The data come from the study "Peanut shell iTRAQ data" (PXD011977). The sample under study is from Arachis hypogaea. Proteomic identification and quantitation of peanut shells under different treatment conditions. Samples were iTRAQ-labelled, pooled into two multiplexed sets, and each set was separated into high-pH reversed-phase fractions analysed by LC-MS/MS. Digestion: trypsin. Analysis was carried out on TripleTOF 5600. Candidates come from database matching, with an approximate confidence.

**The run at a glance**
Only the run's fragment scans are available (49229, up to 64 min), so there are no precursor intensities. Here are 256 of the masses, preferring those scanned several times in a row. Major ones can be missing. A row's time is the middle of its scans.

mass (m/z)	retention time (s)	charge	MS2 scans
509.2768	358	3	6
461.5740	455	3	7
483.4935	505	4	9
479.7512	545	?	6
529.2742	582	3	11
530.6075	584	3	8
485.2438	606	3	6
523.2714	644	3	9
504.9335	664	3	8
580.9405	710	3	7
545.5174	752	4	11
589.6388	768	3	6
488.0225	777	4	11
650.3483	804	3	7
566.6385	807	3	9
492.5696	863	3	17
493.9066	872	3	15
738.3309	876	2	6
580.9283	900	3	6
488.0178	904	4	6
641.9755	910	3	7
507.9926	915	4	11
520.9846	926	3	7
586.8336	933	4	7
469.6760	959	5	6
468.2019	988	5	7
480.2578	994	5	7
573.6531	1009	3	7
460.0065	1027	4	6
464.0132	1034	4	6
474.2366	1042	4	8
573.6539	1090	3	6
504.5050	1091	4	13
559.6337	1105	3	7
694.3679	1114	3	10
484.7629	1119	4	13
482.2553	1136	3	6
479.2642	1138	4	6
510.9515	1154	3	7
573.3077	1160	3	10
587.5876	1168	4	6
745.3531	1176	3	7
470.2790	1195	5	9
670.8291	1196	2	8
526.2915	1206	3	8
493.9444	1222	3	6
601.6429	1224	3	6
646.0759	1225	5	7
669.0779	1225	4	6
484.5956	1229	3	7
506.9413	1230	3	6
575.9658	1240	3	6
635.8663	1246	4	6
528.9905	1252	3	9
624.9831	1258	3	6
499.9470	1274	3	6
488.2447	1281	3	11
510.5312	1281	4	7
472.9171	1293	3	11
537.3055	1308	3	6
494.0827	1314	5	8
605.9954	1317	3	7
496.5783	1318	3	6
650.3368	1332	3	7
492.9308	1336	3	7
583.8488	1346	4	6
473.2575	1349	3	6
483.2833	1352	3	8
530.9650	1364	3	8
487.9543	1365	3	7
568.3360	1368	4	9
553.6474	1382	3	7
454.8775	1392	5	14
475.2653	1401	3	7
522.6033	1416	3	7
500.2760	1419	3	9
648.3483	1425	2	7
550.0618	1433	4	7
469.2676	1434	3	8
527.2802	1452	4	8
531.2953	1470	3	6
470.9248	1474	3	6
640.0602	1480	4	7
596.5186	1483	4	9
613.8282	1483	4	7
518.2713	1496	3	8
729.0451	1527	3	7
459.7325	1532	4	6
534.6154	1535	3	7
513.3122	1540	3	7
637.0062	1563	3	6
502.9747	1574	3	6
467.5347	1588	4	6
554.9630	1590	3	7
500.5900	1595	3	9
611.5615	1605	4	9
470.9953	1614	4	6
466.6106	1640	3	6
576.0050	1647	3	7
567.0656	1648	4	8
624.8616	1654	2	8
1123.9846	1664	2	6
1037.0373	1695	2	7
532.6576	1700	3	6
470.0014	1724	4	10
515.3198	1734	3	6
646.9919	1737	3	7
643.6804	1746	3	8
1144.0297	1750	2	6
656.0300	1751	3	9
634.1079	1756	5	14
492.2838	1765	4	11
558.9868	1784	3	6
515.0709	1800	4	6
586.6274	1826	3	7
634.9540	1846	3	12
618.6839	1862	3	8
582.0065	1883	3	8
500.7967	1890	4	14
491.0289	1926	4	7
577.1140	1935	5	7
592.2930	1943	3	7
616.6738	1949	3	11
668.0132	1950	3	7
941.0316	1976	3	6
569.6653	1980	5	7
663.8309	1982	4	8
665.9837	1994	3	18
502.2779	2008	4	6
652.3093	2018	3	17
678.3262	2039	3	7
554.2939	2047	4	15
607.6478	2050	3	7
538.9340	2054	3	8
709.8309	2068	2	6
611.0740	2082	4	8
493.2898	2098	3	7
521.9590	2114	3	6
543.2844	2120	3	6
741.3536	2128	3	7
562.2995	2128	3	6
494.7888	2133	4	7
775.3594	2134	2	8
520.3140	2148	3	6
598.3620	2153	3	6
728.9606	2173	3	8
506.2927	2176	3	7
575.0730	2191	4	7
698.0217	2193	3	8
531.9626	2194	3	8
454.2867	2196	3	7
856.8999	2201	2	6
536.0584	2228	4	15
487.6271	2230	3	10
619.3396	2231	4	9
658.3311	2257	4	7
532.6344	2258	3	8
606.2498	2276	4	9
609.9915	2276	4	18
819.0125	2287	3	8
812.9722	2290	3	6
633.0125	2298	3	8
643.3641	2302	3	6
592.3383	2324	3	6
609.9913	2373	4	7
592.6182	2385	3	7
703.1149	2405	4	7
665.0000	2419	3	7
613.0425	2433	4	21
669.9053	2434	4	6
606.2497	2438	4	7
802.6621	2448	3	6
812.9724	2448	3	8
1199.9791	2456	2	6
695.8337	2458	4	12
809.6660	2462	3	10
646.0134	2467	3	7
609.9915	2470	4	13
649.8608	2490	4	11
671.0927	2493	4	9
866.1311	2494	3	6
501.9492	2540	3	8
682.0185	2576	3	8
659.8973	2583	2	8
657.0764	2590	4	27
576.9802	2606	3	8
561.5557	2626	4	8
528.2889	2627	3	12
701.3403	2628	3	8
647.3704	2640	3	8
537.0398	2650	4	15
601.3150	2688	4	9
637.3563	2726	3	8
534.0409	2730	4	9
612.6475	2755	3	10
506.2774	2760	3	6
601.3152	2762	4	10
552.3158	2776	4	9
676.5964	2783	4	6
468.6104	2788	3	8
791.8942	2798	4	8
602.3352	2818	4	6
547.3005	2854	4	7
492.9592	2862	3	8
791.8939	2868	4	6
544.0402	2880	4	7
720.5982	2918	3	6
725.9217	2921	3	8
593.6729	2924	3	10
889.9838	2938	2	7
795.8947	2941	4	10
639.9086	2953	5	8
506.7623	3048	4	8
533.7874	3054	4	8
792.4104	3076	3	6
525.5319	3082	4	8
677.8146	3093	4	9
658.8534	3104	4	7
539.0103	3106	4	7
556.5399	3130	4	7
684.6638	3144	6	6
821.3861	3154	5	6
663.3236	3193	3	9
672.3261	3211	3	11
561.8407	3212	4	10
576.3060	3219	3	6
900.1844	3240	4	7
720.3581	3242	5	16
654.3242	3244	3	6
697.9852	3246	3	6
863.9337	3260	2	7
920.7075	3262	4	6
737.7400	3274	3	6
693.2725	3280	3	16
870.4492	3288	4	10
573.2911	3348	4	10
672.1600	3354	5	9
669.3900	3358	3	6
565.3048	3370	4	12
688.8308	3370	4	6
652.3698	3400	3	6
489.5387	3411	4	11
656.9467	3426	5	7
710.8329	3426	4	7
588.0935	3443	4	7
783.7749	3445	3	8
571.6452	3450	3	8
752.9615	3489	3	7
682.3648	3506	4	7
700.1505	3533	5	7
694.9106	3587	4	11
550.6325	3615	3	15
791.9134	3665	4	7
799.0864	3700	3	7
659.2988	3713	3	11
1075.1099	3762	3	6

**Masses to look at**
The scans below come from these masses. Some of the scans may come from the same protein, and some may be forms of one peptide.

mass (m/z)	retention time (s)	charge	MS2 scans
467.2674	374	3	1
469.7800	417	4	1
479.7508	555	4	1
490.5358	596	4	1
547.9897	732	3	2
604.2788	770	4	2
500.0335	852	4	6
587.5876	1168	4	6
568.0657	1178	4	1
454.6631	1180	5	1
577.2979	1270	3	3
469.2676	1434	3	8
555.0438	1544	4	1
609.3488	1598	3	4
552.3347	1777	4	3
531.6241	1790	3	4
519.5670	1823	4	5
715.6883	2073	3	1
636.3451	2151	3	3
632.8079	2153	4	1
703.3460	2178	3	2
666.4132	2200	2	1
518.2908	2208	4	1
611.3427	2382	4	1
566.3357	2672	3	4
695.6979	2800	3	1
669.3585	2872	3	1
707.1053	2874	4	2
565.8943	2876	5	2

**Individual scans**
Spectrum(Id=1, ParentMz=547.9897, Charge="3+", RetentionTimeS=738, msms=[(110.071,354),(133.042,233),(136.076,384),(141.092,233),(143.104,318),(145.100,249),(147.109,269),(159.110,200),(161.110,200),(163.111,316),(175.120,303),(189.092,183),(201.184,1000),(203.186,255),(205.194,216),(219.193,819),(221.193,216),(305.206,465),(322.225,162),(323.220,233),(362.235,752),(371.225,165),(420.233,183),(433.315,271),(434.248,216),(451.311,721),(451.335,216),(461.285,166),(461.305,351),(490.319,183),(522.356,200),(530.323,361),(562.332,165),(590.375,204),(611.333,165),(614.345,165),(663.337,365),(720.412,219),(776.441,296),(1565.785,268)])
Peak labels: [(175.12, "y1"), (663.34, "y5"), (776.44, "y6"), (490.32, "b3++"), (420.23, "y3-NH3"), (530.32, "b4-NH3++"), (136.08, "immonium Y")]
Best match: [+304.2054]-K[+304.2054]ELPEYVR
How sure: 0.90

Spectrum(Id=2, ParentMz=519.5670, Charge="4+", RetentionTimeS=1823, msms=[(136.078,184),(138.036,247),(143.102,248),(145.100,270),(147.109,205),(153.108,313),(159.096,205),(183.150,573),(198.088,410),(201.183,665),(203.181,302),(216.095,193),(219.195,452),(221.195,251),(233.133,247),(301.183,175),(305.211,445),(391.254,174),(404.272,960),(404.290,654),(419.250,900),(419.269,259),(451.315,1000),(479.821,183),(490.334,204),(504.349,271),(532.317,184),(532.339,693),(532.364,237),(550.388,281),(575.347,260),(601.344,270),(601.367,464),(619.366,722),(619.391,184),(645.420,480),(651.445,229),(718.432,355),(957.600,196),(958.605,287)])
Peak labels: [(451.32, "y1"), (550.39, "y2"), (651.45, "y3"), (958.61, "y6"), (479.82, "y6++"), (404.29, "b1"), (619.37, "b3"), (718.43, "b4"), (601.37, "b3-H2O"), (957.60, "b7-H2O"), (490.33, "a2"), (198.09, "int. GSA-H2O"), (216.10, "int. GSA"), (305.21, "cleaved tag")]
Best match: [+304.2054]-VNTVLGSAAPPLTVK[+304.2054]
How sure: 0.99

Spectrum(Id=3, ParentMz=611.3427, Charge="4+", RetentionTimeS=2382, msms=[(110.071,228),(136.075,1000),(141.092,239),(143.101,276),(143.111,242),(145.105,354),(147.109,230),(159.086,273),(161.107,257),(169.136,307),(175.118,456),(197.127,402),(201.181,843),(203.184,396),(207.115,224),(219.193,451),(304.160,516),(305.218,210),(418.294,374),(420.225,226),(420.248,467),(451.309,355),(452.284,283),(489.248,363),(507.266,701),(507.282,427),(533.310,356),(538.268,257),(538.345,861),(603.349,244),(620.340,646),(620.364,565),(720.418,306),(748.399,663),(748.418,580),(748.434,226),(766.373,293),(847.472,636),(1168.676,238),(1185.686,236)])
Peak labels: [(451.31, "y1"), (538.35, "y2"), (1168.68, "y8"), (420.25, "b1"), (507.27, "b2"), (620.36, "b3"), (748.42, "b4"), (847.47, "b5"), (489.25, "b2-H2O"), (1185.69, "b9-H2O"), (720.42, "a4"), (136.08, "immonium Y")]
Best match: [+304.2054]-DSLQVAATLAPVGTYLSK[+304.2054]
How sure: 0.90

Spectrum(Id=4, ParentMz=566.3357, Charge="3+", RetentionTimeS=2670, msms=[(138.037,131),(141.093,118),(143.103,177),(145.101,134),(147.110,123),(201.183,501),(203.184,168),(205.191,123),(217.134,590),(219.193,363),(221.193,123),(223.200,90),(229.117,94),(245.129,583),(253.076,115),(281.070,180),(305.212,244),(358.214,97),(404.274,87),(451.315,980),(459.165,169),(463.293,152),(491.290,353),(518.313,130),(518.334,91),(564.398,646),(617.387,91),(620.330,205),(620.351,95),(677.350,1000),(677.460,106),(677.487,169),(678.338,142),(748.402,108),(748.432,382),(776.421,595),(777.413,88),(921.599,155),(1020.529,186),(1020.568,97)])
Peak labels: [(451.32, "y1"), (564.40, "y2"), (677.49, "y3"), (921.60, "y5"), (491.29, "b1"), (620.33, "b2"), (677.35, "b3"), (776.42, "b4"), (1020.53, "b6"), (463.29, "a1"), (748.43, "a4"), (217.13, "int. PF-CO"), (245.13, "int. PF"), (358.21, "int. PFI"), (305.21, "cleaved tag"), (777.41, "b4 isotope")]
Best match: [+304.2054]-WEGVPFILK[+304.2054]
How sure: 0.95

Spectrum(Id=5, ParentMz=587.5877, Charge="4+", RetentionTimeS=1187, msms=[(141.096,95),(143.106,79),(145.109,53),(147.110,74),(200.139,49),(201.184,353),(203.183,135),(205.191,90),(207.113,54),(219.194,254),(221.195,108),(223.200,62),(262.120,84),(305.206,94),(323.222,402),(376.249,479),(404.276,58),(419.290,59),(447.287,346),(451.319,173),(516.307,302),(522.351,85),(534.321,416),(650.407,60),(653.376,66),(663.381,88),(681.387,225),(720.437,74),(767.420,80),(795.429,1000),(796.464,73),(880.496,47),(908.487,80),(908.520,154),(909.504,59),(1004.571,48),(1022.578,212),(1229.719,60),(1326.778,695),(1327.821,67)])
Peak labels: [(451.32, "y1"), (522.35, "y2"), (1326.78, "y9"), (720.44, "y10++"), (795.43, "b4"), (908.49, "b5"), (767.42, "a4"), (909.50, "b5 isotope")]
Best match: [+304.2054]-DDIFLIDFIGVLC[+57.0215]AK[+304.2054]
How sure: 0.75

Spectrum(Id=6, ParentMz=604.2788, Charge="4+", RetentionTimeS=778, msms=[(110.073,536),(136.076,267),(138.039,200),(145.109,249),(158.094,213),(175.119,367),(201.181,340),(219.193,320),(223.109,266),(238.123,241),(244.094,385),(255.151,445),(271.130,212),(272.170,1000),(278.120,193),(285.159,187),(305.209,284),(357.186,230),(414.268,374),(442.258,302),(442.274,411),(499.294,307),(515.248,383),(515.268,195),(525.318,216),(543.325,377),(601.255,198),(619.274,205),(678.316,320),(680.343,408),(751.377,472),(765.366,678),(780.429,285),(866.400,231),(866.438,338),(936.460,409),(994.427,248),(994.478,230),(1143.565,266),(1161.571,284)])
Peak labels: [(175.12, "y1"), (272.17, "y2"), (515.25, "y4"), (678.32, "y5"), (765.37, "y6"), (866.40, "y7"), (994.48, "y8"), (442.27, "b1"), (543.33, "b2"), (158.09, "y1-NH3"), (255.15, "y2-NH3"), (619.27, "y10-NH3++"), (525.32, "b2-H2O"), (780.43, "b5-H2O"), (1143.57, "b8-NH3"), (414.27, "a1"), (244.09, "int. NE"), (110.07, "immonium H"), (136.08, "immonium Y"), (305.21, "cleaved tag")]
Best match: [+304.2054]-HTPGTFTNEMQTSYNEPR
How sure: 0.60
Alternatives: [+304.2054]-HTPGTFTNQMQTSYNEPR with an M+1 precursor - 0.35

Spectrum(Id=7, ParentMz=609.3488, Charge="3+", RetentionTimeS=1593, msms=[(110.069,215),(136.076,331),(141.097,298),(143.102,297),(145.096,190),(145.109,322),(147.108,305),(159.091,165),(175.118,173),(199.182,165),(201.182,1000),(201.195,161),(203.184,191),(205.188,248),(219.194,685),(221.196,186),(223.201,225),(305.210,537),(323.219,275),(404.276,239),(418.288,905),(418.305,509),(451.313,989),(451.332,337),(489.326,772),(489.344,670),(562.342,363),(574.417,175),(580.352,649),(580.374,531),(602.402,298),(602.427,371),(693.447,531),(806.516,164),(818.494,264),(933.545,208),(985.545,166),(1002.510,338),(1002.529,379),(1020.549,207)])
Peak labels: [(451.31, "y1"), (933.55, "y6"), (1020.55, "y7"), (418.31, "b1"), (693.45, "b3"), (806.52, "b4"), (1002.53, "y7-H2O")]
Best match: [+304.2054]-LFQLSNPSSPK[+304.2054]
How sure: 0.75

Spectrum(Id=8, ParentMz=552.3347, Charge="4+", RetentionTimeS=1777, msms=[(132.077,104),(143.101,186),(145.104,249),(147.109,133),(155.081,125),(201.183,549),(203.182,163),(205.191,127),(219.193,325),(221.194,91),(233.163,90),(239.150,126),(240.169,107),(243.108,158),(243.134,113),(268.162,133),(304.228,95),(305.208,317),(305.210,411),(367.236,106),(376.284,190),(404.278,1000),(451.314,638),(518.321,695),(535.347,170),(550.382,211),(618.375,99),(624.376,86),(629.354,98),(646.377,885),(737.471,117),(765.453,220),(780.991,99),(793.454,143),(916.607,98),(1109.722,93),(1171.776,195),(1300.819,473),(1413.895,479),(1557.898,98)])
Peak labels: [(451.31, "y1"), (550.38, "y2"), (916.61, "y6"), (1171.78, "y8"), (1300.82, "y9"), (1413.90, "y10"), (780.99, "y11++"), (404.28, "b1"), (518.32, "b2"), (646.38, "b3"), (793.45, "b4"), (1557.90, "b11"), (629.35, "b3-NH3"), (376.28, "a1"), (618.38, "a3"), (765.45, "a4"), (155.08, "int. PG"), (243.11, "int. NQ"), (243.13, "int. IE"), (268.16, "int. PGI"), (367.24, "int. PGIV"), (305.21, "cleaved tag")]
Best match: [+304.2054]-VNQFIEVRPGIVVK[+304.2054]
How sure: 0.99

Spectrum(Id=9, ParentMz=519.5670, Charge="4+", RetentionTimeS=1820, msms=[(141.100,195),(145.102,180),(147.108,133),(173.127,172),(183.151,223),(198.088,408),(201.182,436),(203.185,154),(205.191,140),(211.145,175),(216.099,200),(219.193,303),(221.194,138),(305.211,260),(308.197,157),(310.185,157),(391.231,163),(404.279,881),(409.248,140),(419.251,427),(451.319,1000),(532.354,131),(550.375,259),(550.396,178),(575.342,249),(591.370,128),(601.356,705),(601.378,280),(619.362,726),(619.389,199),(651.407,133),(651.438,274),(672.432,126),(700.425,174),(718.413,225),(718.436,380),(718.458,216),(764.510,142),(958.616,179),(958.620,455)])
The same precursor as scan 2 and at about the same time. Recurring here: that scan's b1, b3, b4, y1, y2, y3 and y6.
Peak labels: [(451.32, "y1"), (550.40, "y2"), (651.44, "y3"), (764.51, "y4"), (958.62, "y6"), (404.28, "b1"), (619.36, "b3"), (718.44, "b4"), (601.36, "b3-H2O"), (700.43, "b4-H2O"), (591.37, "a3"), (183.15, "int. PL-CO"), (198.09, "int. NT-H2O"), (211.15, "int. PL"), (216.10, "int. NT"), (308.20, "int. PPL"), (409.25, "int. PPLT"), (305.21, "cleaved tag")]
Best match: [+304.2054]-VNTVLGSAAPPLTVK[+304.2054]
How sure: 0.99

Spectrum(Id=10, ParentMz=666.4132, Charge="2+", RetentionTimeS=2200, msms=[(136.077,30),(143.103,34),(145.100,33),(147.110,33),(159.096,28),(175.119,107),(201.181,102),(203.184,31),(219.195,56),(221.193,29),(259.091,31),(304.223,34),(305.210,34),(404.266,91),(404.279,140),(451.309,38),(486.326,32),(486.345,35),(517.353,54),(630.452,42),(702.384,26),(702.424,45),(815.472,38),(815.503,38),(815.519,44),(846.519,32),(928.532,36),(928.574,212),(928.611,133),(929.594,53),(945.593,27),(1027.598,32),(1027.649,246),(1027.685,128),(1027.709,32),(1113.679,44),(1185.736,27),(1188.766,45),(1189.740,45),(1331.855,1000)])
Peak labels: [(175.12, "y1"), (486.35, "y4"), (702.42, "y6"), (815.50, "y7"), (928.57, "y8"), (404.28, "b1"), (517.35, "b2"), (630.45, "b3"), (846.52, "b5"), (945.59, "b6"), (1331.86, "prec"), (305.21, "cleaved tag")]
Best match: [+304.2054]-VLISEVLVR
How sure: 0.99

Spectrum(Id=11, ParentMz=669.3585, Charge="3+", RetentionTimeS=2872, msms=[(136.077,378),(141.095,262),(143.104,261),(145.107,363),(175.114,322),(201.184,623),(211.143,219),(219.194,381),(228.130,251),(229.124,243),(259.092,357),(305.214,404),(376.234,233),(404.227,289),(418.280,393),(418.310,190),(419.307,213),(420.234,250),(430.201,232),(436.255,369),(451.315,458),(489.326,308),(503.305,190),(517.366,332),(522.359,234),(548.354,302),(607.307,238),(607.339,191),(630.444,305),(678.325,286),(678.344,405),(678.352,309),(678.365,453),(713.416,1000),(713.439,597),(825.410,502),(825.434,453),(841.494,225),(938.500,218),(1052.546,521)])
Peak labels: [(175.11, "y1"), (404.23, "y4"), (503.31, "y5"), (713.44, "y7"), (841.49, "y8"), (436.26, "b1"), (607.31, "b3"), (678.35, "b4"), (825.43, "b5"), (938.50, "b6"), (1052.55, "b7"), (229.12, "y2-NH3"), (305.21, "cleaved tag")]
Best match: [+304.2054]-MGNAFLNLQPLVSAAR
How sure: 0.99

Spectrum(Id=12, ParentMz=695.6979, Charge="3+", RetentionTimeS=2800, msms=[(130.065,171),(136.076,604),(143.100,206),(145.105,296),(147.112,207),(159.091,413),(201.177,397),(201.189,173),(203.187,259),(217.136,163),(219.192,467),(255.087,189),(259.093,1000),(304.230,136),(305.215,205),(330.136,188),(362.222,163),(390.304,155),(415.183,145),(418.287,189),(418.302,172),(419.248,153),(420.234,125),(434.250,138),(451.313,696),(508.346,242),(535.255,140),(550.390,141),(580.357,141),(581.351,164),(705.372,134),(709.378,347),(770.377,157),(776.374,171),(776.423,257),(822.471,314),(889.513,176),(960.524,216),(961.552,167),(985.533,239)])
Peak labels: [(451.31, "y1"), (550.39, "y2"), (420.23, "b1"), (535.26, "b2"), (705.37, "b4"), (776.42, "b5"), (889.51, "b6"), (960.52, "b7"), (305.22, "cleaved tag")]
Best match: [+304.2054]-DDLGALAMLEDSVK[+304.2054]
How sure: 0.99

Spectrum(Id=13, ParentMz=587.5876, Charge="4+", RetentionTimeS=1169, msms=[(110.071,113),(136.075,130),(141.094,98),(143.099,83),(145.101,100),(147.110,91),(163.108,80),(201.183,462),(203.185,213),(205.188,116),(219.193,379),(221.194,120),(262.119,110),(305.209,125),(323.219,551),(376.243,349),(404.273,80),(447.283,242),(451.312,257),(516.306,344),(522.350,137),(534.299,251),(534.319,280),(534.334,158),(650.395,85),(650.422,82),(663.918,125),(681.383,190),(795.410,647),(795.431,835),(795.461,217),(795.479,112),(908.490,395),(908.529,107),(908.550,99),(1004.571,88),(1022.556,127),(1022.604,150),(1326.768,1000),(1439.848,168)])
Peak labels: [(451.31, "y1"), (522.35, "y2"), (795.48, "y4"), (795.41, "b4"), (908.49, "b5"), (305.21, "cleaved tag")]
Best match: [+304.2054]-DDIFLIDFIGVLC[+57.0215]AK[+304.2054]
How sure: 0.90

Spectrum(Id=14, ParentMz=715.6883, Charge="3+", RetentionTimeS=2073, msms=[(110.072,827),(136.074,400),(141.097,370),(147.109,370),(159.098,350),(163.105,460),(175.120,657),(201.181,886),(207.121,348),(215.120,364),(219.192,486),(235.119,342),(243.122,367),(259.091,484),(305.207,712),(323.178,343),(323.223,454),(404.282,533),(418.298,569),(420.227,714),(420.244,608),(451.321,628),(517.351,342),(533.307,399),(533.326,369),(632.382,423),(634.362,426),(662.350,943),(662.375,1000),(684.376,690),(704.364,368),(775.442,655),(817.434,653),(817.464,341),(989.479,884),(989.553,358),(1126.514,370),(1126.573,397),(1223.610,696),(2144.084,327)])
Peak labels: [(175.12, "y1"), (704.36, "y6"), (817.43, "y7"), (989.48, "y9"), (1126.57, "y10"), (1223.61, "y11"), (420.24, "b1"), (533.33, "b2"), (662.38, "b3"), (775.44, "b4"), (634.36, "a3"), (110.07, "immonium H")]
Best match: [+304.2054]-DLELFPHGDLTEIGER
How sure: 0.99

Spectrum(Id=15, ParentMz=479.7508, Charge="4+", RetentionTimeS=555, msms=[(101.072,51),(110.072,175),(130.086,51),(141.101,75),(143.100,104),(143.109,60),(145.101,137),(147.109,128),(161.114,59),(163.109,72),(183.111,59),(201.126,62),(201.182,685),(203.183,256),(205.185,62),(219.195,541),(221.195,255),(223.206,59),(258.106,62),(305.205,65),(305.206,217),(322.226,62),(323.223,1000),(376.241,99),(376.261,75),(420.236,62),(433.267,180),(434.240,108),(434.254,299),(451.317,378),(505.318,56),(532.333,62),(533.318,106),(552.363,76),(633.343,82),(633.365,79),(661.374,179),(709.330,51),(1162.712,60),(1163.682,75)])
Peak labels: [(451.32, "y1"), (552.36, "y2"), (434.24, "y5++"), (434.25, "b1"), (533.32, "b2"), (661.37, "b3"), (505.32, "a2"), (101.07, "immonium Q"), (305.21, "cleaved tag")]
Best match: [+304.2054]-EVQMQEADETK[+304.2054]
How sure: 0.99

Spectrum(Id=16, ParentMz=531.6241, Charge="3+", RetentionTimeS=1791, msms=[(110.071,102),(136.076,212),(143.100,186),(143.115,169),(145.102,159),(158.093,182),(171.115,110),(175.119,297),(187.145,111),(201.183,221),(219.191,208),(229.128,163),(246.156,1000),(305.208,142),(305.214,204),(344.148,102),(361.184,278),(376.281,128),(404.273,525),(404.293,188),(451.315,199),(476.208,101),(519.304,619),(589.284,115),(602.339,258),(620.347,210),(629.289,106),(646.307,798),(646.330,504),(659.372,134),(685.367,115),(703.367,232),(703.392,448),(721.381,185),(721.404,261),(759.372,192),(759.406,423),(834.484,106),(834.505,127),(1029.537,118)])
Peak labels: [(175.12, "y1"), (246.16, "y2"), (361.18, "y3"), (476.21, "y4"), (589.28, "y5"), (646.31, "y6"), (759.41, "y7"), (404.27, "b1"), (519.30, "b2"), (620.35, "b3"), (721.40, "b4"), (834.48, "b5"), (158.09, "y1-NH3"), (229.13, "y2-NH3"), (344.15, "y3-NH3"), (629.29, "y6-NH3"), (602.34, "b3-H2O"), (703.39, "b4-H2O"), (376.28, "a1"), (143.12, "int. LG-CO"), (171.12, "int. LG"), (305.21, "cleaved tag")]
Best match: [+304.2054]-VDTTILGLDDAR
How sure: 0.99

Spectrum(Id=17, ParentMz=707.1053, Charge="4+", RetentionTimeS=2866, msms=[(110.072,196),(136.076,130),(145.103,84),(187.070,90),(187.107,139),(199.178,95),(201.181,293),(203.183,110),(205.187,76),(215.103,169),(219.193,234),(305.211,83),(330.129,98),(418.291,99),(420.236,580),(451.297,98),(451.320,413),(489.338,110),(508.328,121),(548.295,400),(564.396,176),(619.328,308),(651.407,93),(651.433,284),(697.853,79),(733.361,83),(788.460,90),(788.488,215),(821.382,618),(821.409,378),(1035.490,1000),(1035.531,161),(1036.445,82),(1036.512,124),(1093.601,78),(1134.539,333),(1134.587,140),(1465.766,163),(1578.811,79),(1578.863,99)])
Peak labels: [(451.32, "y1"), (564.40, "y2"), (651.43, "y3"), (788.49, "y4"), (1093.60, "y7"), (697.85, "y10++"), (1465.77, "y11"), (733.36, "y11++"), (1578.86, "y12"), (420.24, "b1"), (548.30, "b2"), (619.33, "b3"), (821.38, "b5"), (1035.49, "b7"), (1134.54, "b8"), (187.07, "int. AD"), (187.11, "int. DV-CO"), (215.10, "int. DV"), (330.13, "int. DVD"), (110.07, "immonium H"), (305.21, "cleaved tag")]
Best match: [+304.2054]-DQASDVDVLLADADGTFHSIK[+304.2054]
How sure: 0.99

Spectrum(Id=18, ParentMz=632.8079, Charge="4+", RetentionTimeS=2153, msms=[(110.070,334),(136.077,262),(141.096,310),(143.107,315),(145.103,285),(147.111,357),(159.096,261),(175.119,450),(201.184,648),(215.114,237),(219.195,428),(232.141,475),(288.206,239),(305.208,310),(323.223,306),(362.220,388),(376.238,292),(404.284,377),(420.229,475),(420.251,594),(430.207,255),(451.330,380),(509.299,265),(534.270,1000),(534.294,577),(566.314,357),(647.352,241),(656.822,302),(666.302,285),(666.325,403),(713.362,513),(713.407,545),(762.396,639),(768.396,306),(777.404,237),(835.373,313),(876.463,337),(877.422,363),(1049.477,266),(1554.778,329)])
Peak labels: [(175.12, "y1"), (232.14, "y2"), (666.33, "y6"), (656.82, "y11++"), (713.36, "y12++"), (777.40, "y13++"), (420.23, "b1"), (534.29, "b2"), (647.35, "b3"), (762.40, "b4"), (876.46, "b5"), (215.11, "y2-NH3"), (1049.48, "y9-NH3"), (768.40, "y13-H2O++"), (305.21, "cleaved tag")]
Best match: [+304.2054]-DNIDNVQIVFREDFGTEGR
How sure: 0.99

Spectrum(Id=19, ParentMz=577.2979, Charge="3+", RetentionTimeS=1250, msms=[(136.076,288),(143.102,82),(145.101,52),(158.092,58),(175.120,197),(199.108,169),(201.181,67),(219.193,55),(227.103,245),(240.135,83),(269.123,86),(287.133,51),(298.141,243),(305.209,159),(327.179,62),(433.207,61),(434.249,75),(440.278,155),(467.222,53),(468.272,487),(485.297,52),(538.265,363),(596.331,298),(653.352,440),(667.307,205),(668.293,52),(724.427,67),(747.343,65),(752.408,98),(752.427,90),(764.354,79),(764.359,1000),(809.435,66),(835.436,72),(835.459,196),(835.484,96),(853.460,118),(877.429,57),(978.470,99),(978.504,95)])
Peak labels: [(175.12, "y1"), (467.22, "y3"), (538.27, "y4"), (667.31, "y5"), (764.36, "y6"), (877.43, "y7"), (978.50, "y8"), (468.27, "b1"), (596.33, "b2"), (653.35, "b3"), (752.43, "b4"), (853.46, "b5"), (158.09, "y1-NH3"), (287.13, "y2-NH3"), (747.34, "y6-NH3"), (835.46, "b5-H2O"), (440.28, "a1"), (724.43, "a4"), (199.11, "int. PE-CO"), (227.10, "int. PE"), (298.14, "int. PEA"), (136.08, "immonium Y"), (305.21, "cleaved tag")]
Best match: [+304.2054]-YQGVTIPEAYER
How sure: 0.99

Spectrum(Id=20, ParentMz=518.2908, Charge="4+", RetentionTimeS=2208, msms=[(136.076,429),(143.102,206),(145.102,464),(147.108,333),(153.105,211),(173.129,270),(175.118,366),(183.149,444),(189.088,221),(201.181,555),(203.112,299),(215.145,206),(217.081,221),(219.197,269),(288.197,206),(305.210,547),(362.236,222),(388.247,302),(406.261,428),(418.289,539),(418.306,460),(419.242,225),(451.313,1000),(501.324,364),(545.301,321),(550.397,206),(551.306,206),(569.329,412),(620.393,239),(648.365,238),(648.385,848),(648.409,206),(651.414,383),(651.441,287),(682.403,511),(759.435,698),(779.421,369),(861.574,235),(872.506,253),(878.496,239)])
Peak labels: [(451.31, "y1"), (550.40, "y2"), (651.44, "y3"), (861.57, "y5"), (418.29, "b1"), (648.39, "b3"), (779.42, "b4"), (878.50, "b5"), (501.32, "b2-H2O"), (620.39, "a3"), (305.21, "cleaved tag")]
Best match: [+304.2054]-ITEMVSEDPLTVK[+304.2054]
How sure: 0.99

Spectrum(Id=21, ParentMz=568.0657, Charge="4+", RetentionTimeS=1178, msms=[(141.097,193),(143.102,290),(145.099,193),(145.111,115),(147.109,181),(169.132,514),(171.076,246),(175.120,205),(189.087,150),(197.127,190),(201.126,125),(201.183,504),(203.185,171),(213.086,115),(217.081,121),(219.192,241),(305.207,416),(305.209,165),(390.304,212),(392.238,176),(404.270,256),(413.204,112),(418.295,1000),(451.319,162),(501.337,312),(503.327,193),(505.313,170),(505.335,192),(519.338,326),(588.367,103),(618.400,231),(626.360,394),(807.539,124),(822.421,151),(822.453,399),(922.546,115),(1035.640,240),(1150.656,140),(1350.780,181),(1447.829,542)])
Peak labels: [(175.12, "y1"), (807.54, "y4"), (404.27, "y4++"), (922.55, "y5"), (1035.64, "y6"), (1150.66, "y7"), (626.36, "y8++"), (1350.78, "y9"), (1447.83, "y10"), (418.30, "b1"), (519.34, "b2"), (822.45, "b5"), (501.34, "b2-H2O"), (588.37, "b3-H2O"), (390.30, "a1"), (169.13, "int. PV-CO"), (171.08, "int. TS-H2O"), (189.09, "int. TS"), (197.13, "int. PV"), (201.13, "int. VT"), (213.09, "int. DP"), (217.08, "int. TD"), (413.20, "int. TDPV"), (305.21, "cleaved tag")]
Best match: [+304.2054]-ITSTDPVTDIDVTK[+304.2054]R
How sure: 0.99

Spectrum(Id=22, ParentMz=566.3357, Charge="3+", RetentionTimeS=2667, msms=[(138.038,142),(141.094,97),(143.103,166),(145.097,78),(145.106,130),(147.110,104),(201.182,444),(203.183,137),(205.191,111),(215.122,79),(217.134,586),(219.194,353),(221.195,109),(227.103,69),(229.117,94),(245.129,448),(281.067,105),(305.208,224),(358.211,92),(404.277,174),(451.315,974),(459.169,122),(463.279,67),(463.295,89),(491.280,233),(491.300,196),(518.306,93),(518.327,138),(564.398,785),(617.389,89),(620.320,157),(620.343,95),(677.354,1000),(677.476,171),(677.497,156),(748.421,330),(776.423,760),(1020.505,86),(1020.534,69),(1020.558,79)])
Same precursor as scan 4 and at about the same time. Shared peaks include that scan's b1, b2, b3, b4, b6, y1, y2 and y3.
Peak labels: [(451.32, "y1"), (564.40, "y2"), (677.48, "y3"), (491.30, "b1"), (620.34, "b2"), (677.35, "b3"), (776.42, "b4"), (1020.53, "b6"), (404.28, "y4-NH3++"), (463.30, "a1"), (748.42, "a4"), (217.13, "int. PF-CO"), (245.13, "int. PF"), (358.21, "int. PFI"), (305.21, "cleaved tag")]
Best match: [+304.2054]-WEGVPFILK[+304.2054]
How sure: 0.95

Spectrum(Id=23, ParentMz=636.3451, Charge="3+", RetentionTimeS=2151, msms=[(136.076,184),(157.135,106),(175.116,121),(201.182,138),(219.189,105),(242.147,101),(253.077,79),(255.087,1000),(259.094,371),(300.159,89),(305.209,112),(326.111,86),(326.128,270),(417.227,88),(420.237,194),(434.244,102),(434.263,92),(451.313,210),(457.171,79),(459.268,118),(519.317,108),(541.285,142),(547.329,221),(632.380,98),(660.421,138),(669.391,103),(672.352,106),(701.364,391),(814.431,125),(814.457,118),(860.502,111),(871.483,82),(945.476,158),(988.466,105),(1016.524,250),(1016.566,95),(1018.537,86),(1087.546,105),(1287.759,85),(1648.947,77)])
Peak labels: [(451.31, "y1"), (669.39, "y3"), (871.48, "y5"), (1018.54, "y6"), (434.26, "b1"), (547.33, "b2"), (660.42, "b3"), (672.35, "y9-NH3++"), (305.21, "cleaved tag")]
Best match: [+304.2054]-ELITQFTTSMK[+304.2054]
How sure: 0.99

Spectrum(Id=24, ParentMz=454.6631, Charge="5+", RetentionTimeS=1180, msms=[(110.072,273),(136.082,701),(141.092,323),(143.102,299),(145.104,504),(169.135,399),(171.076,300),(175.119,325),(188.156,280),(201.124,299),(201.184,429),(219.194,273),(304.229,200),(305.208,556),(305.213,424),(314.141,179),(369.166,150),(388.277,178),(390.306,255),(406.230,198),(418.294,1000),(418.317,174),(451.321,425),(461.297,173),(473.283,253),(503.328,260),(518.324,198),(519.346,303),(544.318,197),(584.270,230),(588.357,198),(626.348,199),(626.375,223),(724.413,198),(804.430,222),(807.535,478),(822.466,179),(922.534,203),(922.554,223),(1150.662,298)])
Same neutral mass as scan 21, at another charge and at about the same time. Shared peaks include scan 21's b1, b2, b5, y1, y4, y5, y7 and y8++.
Peak labels: [(175.12, "y1"), (807.54, "y4"), (922.55, "y5"), (518.32, "y6++"), (1150.66, "y7"), (626.38, "y8++"), (724.41, "y10++"), (418.29, "b1"), (519.35, "b2"), (822.47, "b5"), (588.36, "b3-H2O"), (804.43, "b5-H2O"), (390.31, "a1"), (305.21, "cleaved tag")]
Best match: [+304.2054]-ITSTDPVTDIDVTK[+304.2054]R
How sure: 0.99

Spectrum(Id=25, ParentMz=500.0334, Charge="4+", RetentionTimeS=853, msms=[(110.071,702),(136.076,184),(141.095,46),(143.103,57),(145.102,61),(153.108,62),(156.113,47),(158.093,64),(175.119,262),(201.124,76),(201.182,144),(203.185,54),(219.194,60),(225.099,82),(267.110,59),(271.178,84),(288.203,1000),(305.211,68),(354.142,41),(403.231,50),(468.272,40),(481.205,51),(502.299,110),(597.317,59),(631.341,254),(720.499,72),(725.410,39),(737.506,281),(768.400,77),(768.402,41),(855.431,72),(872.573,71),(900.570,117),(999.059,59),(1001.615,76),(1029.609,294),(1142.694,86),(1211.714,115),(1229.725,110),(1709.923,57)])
Peak labels: [(175.12, "y1"), (288.20, "y2"), (403.23, "y3"), (502.30, "y4"), (631.34, "y5"), (768.40, "y6"), (855.43, "y7"), (737.51, "b1"), (900.57, "b2"), (1029.61, "b3"), (1142.69, "b4"), (1229.73, "b5"), (1709.92, "b9"), (158.09, "y1-NH3"), (271.18, "y2-NH3"), (1211.71, "b5-H2O"), (872.57, "a2"), (1001.62, "a3"), (999.06, "prec++"), (201.12, "int. LS"), (225.10, "int. SH"), (267.11, "int. HE"), (354.14, "int. SHE"), (481.21, "int. HEVD"), (110.07, "immonium H"), (136.08, "immonium Y"), (305.21, "cleaved tag")]
Best match: [+304.2054]-K[+304.2054]YELSHEVDLR
How sure: 0.99

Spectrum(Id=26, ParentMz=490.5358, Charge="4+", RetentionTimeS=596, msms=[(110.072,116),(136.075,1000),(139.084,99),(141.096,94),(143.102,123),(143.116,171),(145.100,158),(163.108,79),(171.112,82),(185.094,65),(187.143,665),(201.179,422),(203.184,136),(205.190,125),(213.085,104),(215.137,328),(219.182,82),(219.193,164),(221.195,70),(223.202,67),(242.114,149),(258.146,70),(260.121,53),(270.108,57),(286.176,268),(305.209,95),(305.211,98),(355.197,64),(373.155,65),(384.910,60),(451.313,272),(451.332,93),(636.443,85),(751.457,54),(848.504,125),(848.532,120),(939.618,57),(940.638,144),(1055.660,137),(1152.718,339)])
Peak labels: [(451.31, "y1"), (940.64, "y3"), (1055.66, "y4"), (1152.72, "y5"), (384.91, "y5+++"), (215.14, "b2"), (286.18, "b3"), (187.14, "a2"), (143.12, "int. AV-CO"), (171.11, "int. AV"), (185.09, "int. PD-CO"), (213.09, "int. PD"), (242.11, "int. SAT-H2O"), (258.15, "int. AVS"), (260.12, "int. SAT"), (270.11, "int. PDG"), (136.08, "immonium Y"), (305.21, "cleaved tag")]
Best match: TLAVSATYPDGK[+304.2054]K[+304.2054]
How sure: 0.99

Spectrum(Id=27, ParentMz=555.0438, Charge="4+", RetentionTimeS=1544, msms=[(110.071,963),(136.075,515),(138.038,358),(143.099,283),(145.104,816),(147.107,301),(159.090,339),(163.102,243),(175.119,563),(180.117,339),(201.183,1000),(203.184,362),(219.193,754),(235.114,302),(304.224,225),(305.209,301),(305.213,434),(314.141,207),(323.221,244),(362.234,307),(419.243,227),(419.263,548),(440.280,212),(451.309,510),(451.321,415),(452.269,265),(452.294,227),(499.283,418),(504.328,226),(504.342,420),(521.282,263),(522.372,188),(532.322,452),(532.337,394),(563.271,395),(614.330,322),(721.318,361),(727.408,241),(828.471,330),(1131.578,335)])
Peak labels: [(175.12, "y1"), (499.28, "y4"), (614.33, "y5"), (727.41, "y6"), (828.47, "y7"), (362.23, "b1"), (419.26, "b2"), (532.34, "b3"), (504.34, "a3"), (305.21, "cleaved tag")]
Best match: [+304.2054]-GGLPTDSGDSVVTLDQVPR
How sure: 0.90

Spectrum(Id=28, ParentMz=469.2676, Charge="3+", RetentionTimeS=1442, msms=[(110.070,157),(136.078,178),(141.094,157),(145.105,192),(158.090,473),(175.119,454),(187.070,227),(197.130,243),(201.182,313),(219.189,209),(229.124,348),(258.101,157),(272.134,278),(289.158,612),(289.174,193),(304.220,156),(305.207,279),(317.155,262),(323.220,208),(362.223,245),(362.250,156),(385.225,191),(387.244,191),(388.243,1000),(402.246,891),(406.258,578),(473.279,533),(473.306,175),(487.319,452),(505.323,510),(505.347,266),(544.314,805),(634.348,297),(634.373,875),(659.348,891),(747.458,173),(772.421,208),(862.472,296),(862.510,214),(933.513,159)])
Peak labels: [(175.12, "y1"), (289.16, "y3"), (402.25, "y4"), (473.28, "y5"), (544.31, "y6"), (659.35, "y7"), (772.42, "y8"), (406.26, "b1"), (505.32, "b2"), (634.37, "b3"), (747.46, "b4"), (862.47, "b5"), (933.51, "b6"), (158.09, "y1-NH3"), (272.13, "y3-NH3"), (385.23, "y4-NH3"), (487.32, "b2-H2O"), (187.07, "int. DA"), (305.21, "cleaved tag")]
Best match: [+304.2054]-TVELDAALGGR
How sure: 0.99

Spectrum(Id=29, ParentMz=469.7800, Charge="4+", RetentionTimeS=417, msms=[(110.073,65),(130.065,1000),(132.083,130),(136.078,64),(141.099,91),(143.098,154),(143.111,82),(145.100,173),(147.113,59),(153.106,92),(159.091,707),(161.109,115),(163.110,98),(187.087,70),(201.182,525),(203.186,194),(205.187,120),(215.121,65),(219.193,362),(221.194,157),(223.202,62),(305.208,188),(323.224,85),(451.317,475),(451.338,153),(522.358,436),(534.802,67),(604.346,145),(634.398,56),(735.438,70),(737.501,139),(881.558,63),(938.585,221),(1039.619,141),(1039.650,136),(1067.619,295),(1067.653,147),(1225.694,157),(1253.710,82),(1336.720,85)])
Peak labels: [(451.32, "y1"), (522.36, "y2"), (737.50, "b1"), (881.56, "b3"), (938.59, "b4"), (1067.62, "b5"), (1253.71, "b6"), (1336.72, "b7-H2O"), (1039.62, "a5"), (1225.69, "a6"), (159.09, "immonium W"), (305.21, "cleaved tag")]
Best match: [+304.2054]-K[+304.2054]SGGEWTAK[+304.2054]
How sure: 0.99

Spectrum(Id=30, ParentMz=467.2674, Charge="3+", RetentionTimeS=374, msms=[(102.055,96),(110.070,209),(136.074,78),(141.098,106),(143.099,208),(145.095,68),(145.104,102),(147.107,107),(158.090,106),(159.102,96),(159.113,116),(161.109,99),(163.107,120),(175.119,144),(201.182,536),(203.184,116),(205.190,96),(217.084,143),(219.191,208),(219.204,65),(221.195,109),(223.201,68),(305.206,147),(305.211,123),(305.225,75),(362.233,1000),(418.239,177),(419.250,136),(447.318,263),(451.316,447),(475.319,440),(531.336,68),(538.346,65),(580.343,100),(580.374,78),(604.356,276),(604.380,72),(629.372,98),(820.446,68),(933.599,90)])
Peak labels: [(451.32, "y1"), (580.37, "y2"), (362.23, "b1"), (475.32, "b2"), (604.36, "b3"), (820.45, "b5"), (447.32, "a2"), (102.06, "immonium E"), (305.21, "cleaved tag")]
Best match: [+304.2054]-GLETDEK[+304.2054]
How sure: 0.99

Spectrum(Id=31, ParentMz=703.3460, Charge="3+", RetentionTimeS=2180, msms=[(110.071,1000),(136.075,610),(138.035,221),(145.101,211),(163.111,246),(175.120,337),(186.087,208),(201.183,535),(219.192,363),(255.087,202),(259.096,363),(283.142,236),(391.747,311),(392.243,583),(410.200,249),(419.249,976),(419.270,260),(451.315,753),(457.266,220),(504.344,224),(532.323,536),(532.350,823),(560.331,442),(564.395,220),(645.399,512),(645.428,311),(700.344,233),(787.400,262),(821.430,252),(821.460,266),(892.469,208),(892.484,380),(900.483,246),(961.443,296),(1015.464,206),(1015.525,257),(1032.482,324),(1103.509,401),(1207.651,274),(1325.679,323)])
Peak labels: [(175.12, "y1"), (457.27, "y4"), (700.34, "y6"), (961.44, "y8"), (1032.48, "y9"), (1103.51, "y10"), (392.24, "b1"), (560.33, "b3"), (821.46, "b5"), (892.48, "b6"), (1015.46, "y9-NH3"), (532.35, "a3"), (283.14, "int. PNA")]
Best match: [+304.2054]-SPAFNALAANFENPNAR
How sure: 0.99

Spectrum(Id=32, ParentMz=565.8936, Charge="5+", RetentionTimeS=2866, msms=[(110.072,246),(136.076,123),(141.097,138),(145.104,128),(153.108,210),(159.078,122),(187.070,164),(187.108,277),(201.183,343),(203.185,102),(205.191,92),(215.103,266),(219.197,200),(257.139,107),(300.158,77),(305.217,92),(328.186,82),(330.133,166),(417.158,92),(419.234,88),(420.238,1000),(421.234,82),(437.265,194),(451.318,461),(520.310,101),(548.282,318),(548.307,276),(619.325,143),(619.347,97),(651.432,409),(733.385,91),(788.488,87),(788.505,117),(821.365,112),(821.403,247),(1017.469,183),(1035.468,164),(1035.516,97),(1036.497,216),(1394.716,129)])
Same neutral mass as scan 17, in a different charge state and at about the same time. Recurring here: scan 17's b1, b2, b3, b7, y1, y3 and y4.
Peak labels: [(451.32, "y1"), (651.43, "y3"), (788.49, "y4"), (1394.72, "y10"), (733.39, "y11++"), (420.24, "b1"), (548.31, "b2"), (619.33, "b3"), (821.40, "b5"), (1035.47, "b7"), (1017.47, "b7-H2O"), (520.31, "a2"), (159.08, "int. AS"), (187.07, "int. AD"), (187.11, "int. DV-CO"), (215.10, "int. DV"), (300.16, "int. LAD"), (328.19, "int. DVL"), (330.13, "int. DVD"), (417.16, "int. SDVD"), (110.07, "immonium H"), (421.23, "b1 isotope")]
Best match: [+304.2054]-DQASDVDVLLADADGTFHSIK[+304.2054]
How sure: 0.99

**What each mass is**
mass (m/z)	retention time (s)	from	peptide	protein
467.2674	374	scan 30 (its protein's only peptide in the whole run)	[+304.2054]-GLETDEK[+304.2054]	La protein (A0A444X700) (rests on one peptide)
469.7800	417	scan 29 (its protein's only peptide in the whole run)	[+304.2054]-K[+304.2054]SGGEWTAK[+304.2054]	60S acidic ribosomal protein P3 (A0A445B993) (rests on one peptide)
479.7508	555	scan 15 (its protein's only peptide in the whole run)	[+304.2054]-EVQMQEADETK[+304.2054]	MBD domain-containing protein (A0A445AW10) (rests on one peptide)
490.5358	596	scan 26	TLAVSATYPDGK[+304.2054]K[+304.2054]	Lectin (A0A444XSL0)
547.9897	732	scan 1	[+304.2054]-K[+304.2054]ELPEYVR	Lectin (A0A444XSL0)
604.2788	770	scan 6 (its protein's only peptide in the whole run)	[+304.2054]-HTPGTFTNEMQTSYNEPR (uncertain)	Small ribosomal subunit protein uS2 (A0A445EGE9), if the peptide is right (rests on one peptide)
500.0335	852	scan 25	[+304.2054]-K[+304.2054]YELSHEVDLR	Lectin (A0A444XSL0)
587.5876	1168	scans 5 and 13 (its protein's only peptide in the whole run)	[+304.2054]-DDIFLIDFIGVLC[+57.0215]AK[+304.2054]	Replication factor-A carboxy-terminal domain protein (A0A445AZS6) (rests on one peptide)
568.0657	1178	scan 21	[+304.2054]-ITSTDPVTDIDVTK[+304.2054]R	HP domain-containing protein (A0A445DHP5)
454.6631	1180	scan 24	[+304.2054]-ITSTDPVTDIDVTK[+304.2054]R	HP domain-containing protein (A0A445DHP5)
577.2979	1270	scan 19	[+304.2054]-YQGVTIPEAYER	Glucose-6-phosphate 1-dehydrogenase (A0A445EUJ0)
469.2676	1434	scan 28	[+304.2054]-TVELDAALGGR	HP domain-containing protein (A0A445DHP5)
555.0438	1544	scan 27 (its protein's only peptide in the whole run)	[+304.2054]-GGLPTDSGDSVVTLDQVPR	Macro domain-containing protein (A0A444ZUE9) (rests on one peptide)
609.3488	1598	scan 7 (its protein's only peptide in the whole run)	[+304.2054]-LFQLSNPSSPK[+304.2054] (uncertain)	RING-type domain-containing protein (A0A444WVY3), if the peptide is right (rests on one peptide)
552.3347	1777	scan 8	[+304.2054]-VNQFIEVRPGIVVK[+304.2054]	protein-synthesizing GTPase (A0A445D960)
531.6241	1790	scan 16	[+304.2054]-VDTTILGLDDAR	Glucose-1-phosphate adenylyltransferase (A0A444YFQ5)
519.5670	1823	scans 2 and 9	[+304.2054]-VNTVLGSAAPPLTVK[+304.2054]	Dolichyl-diphosphooligosaccharide--protein glycosyltransferase subunit 2 (A0A445CPR3)
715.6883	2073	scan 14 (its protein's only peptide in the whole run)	[+304.2054]-DLELFPHGDLTEIGER	ABC-type xenobiotic transporter (A0A444XTQ2) (rests on one peptide)
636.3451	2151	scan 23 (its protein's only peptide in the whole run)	[+304.2054]-ELITQFTTSMK[+304.2054]	Alpha-mannosidase (A0A445CTG4) (rests on one peptide)
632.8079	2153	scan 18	[+304.2054]-DNIDNVQIVFREDFGTEGR	Glucose-6-phosphate 1-dehydrogenase (A0A445EUJ0)
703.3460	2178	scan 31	[+304.2054]-SPAFNALAANFENPNAR	HP domain-containing protein (A0A445DHP5)
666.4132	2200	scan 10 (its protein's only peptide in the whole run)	[+304.2054]-VLISEVLVR	Outer envelope protein 80, chloroplastic (A0A444YCL4) (rests on one peptide)
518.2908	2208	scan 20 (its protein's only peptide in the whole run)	[+304.2054]-ITEMVSEDPLTVK[+304.2054]	Lon protease homolog, mitochondrial (A0A444XK44) (rests on one peptide)
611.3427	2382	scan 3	[+304.2054]-DSLQVAATLAPVGTYLSK[+304.2054]	Uncharacterized protein (A0A444ZA72)
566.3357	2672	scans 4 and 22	[+304.2054]-WEGVPFILK[+304.2054]	Glucose-6-phosphate 1-dehydrogenase (A0A445EUJ0)
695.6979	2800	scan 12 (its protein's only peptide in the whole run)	[+304.2054]-DDLGALAMLEDSVK[+304.2054]	DUF7963 domain-containing protein (A0A444WQP1) (rests on one peptide)
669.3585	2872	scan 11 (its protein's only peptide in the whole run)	[+304.2054]-MGNAFLNLQPLVSAAR	C2 domain-containing protein (A0A444ZDA9) (rests on one peptide)
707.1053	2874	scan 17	[+304.2054]-DQASDVDVLLADADGTFHSIK[+304.2054]	Dolichyl-diphosphooligosaccharide--protein glycosyltransferase subunit 2 (A0A445CPR3)
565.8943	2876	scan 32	[+304.2054]-DQASDVDVLLADADGTFHSIK[+304.2054]	Dolichyl-diphosphooligosaccharide--protein glycosyltransferase subunit 2 (A0A445CPR3)

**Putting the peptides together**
- Scans 1, 25 and 26: 3 peptides of Lectin (Ahy_B09g098987, A0A444XSL0). These scans cover residues 200-230 of its 274 residues.
- Scans 2, 9, 17 and 32: 2 peptides of Dolichyl-diphosphooligosaccharide--protein glycosyltransferase subunit 2 (Ahy_A06g027778, A0A445CPR3). These scans cover residues 149-169 and 351-365 of its 710 residues.
- Scans 4, 18, 19 and 22: 3 peptides of Glucose-6-phosphate 1-dehydrogenase (Ahy_A01g003929, A0A445EUJ0). These scans cover residues 212-230, 322-330 and 397-408 of its 961 residues.
- Scans 21, 24, 28 and 31: 3 peptides of HP domain-containing protein (Ahy_A04g020442, A0A445DHP5). These scans cover residues 84-94, 783-799 and 910-924 of its 975 residues.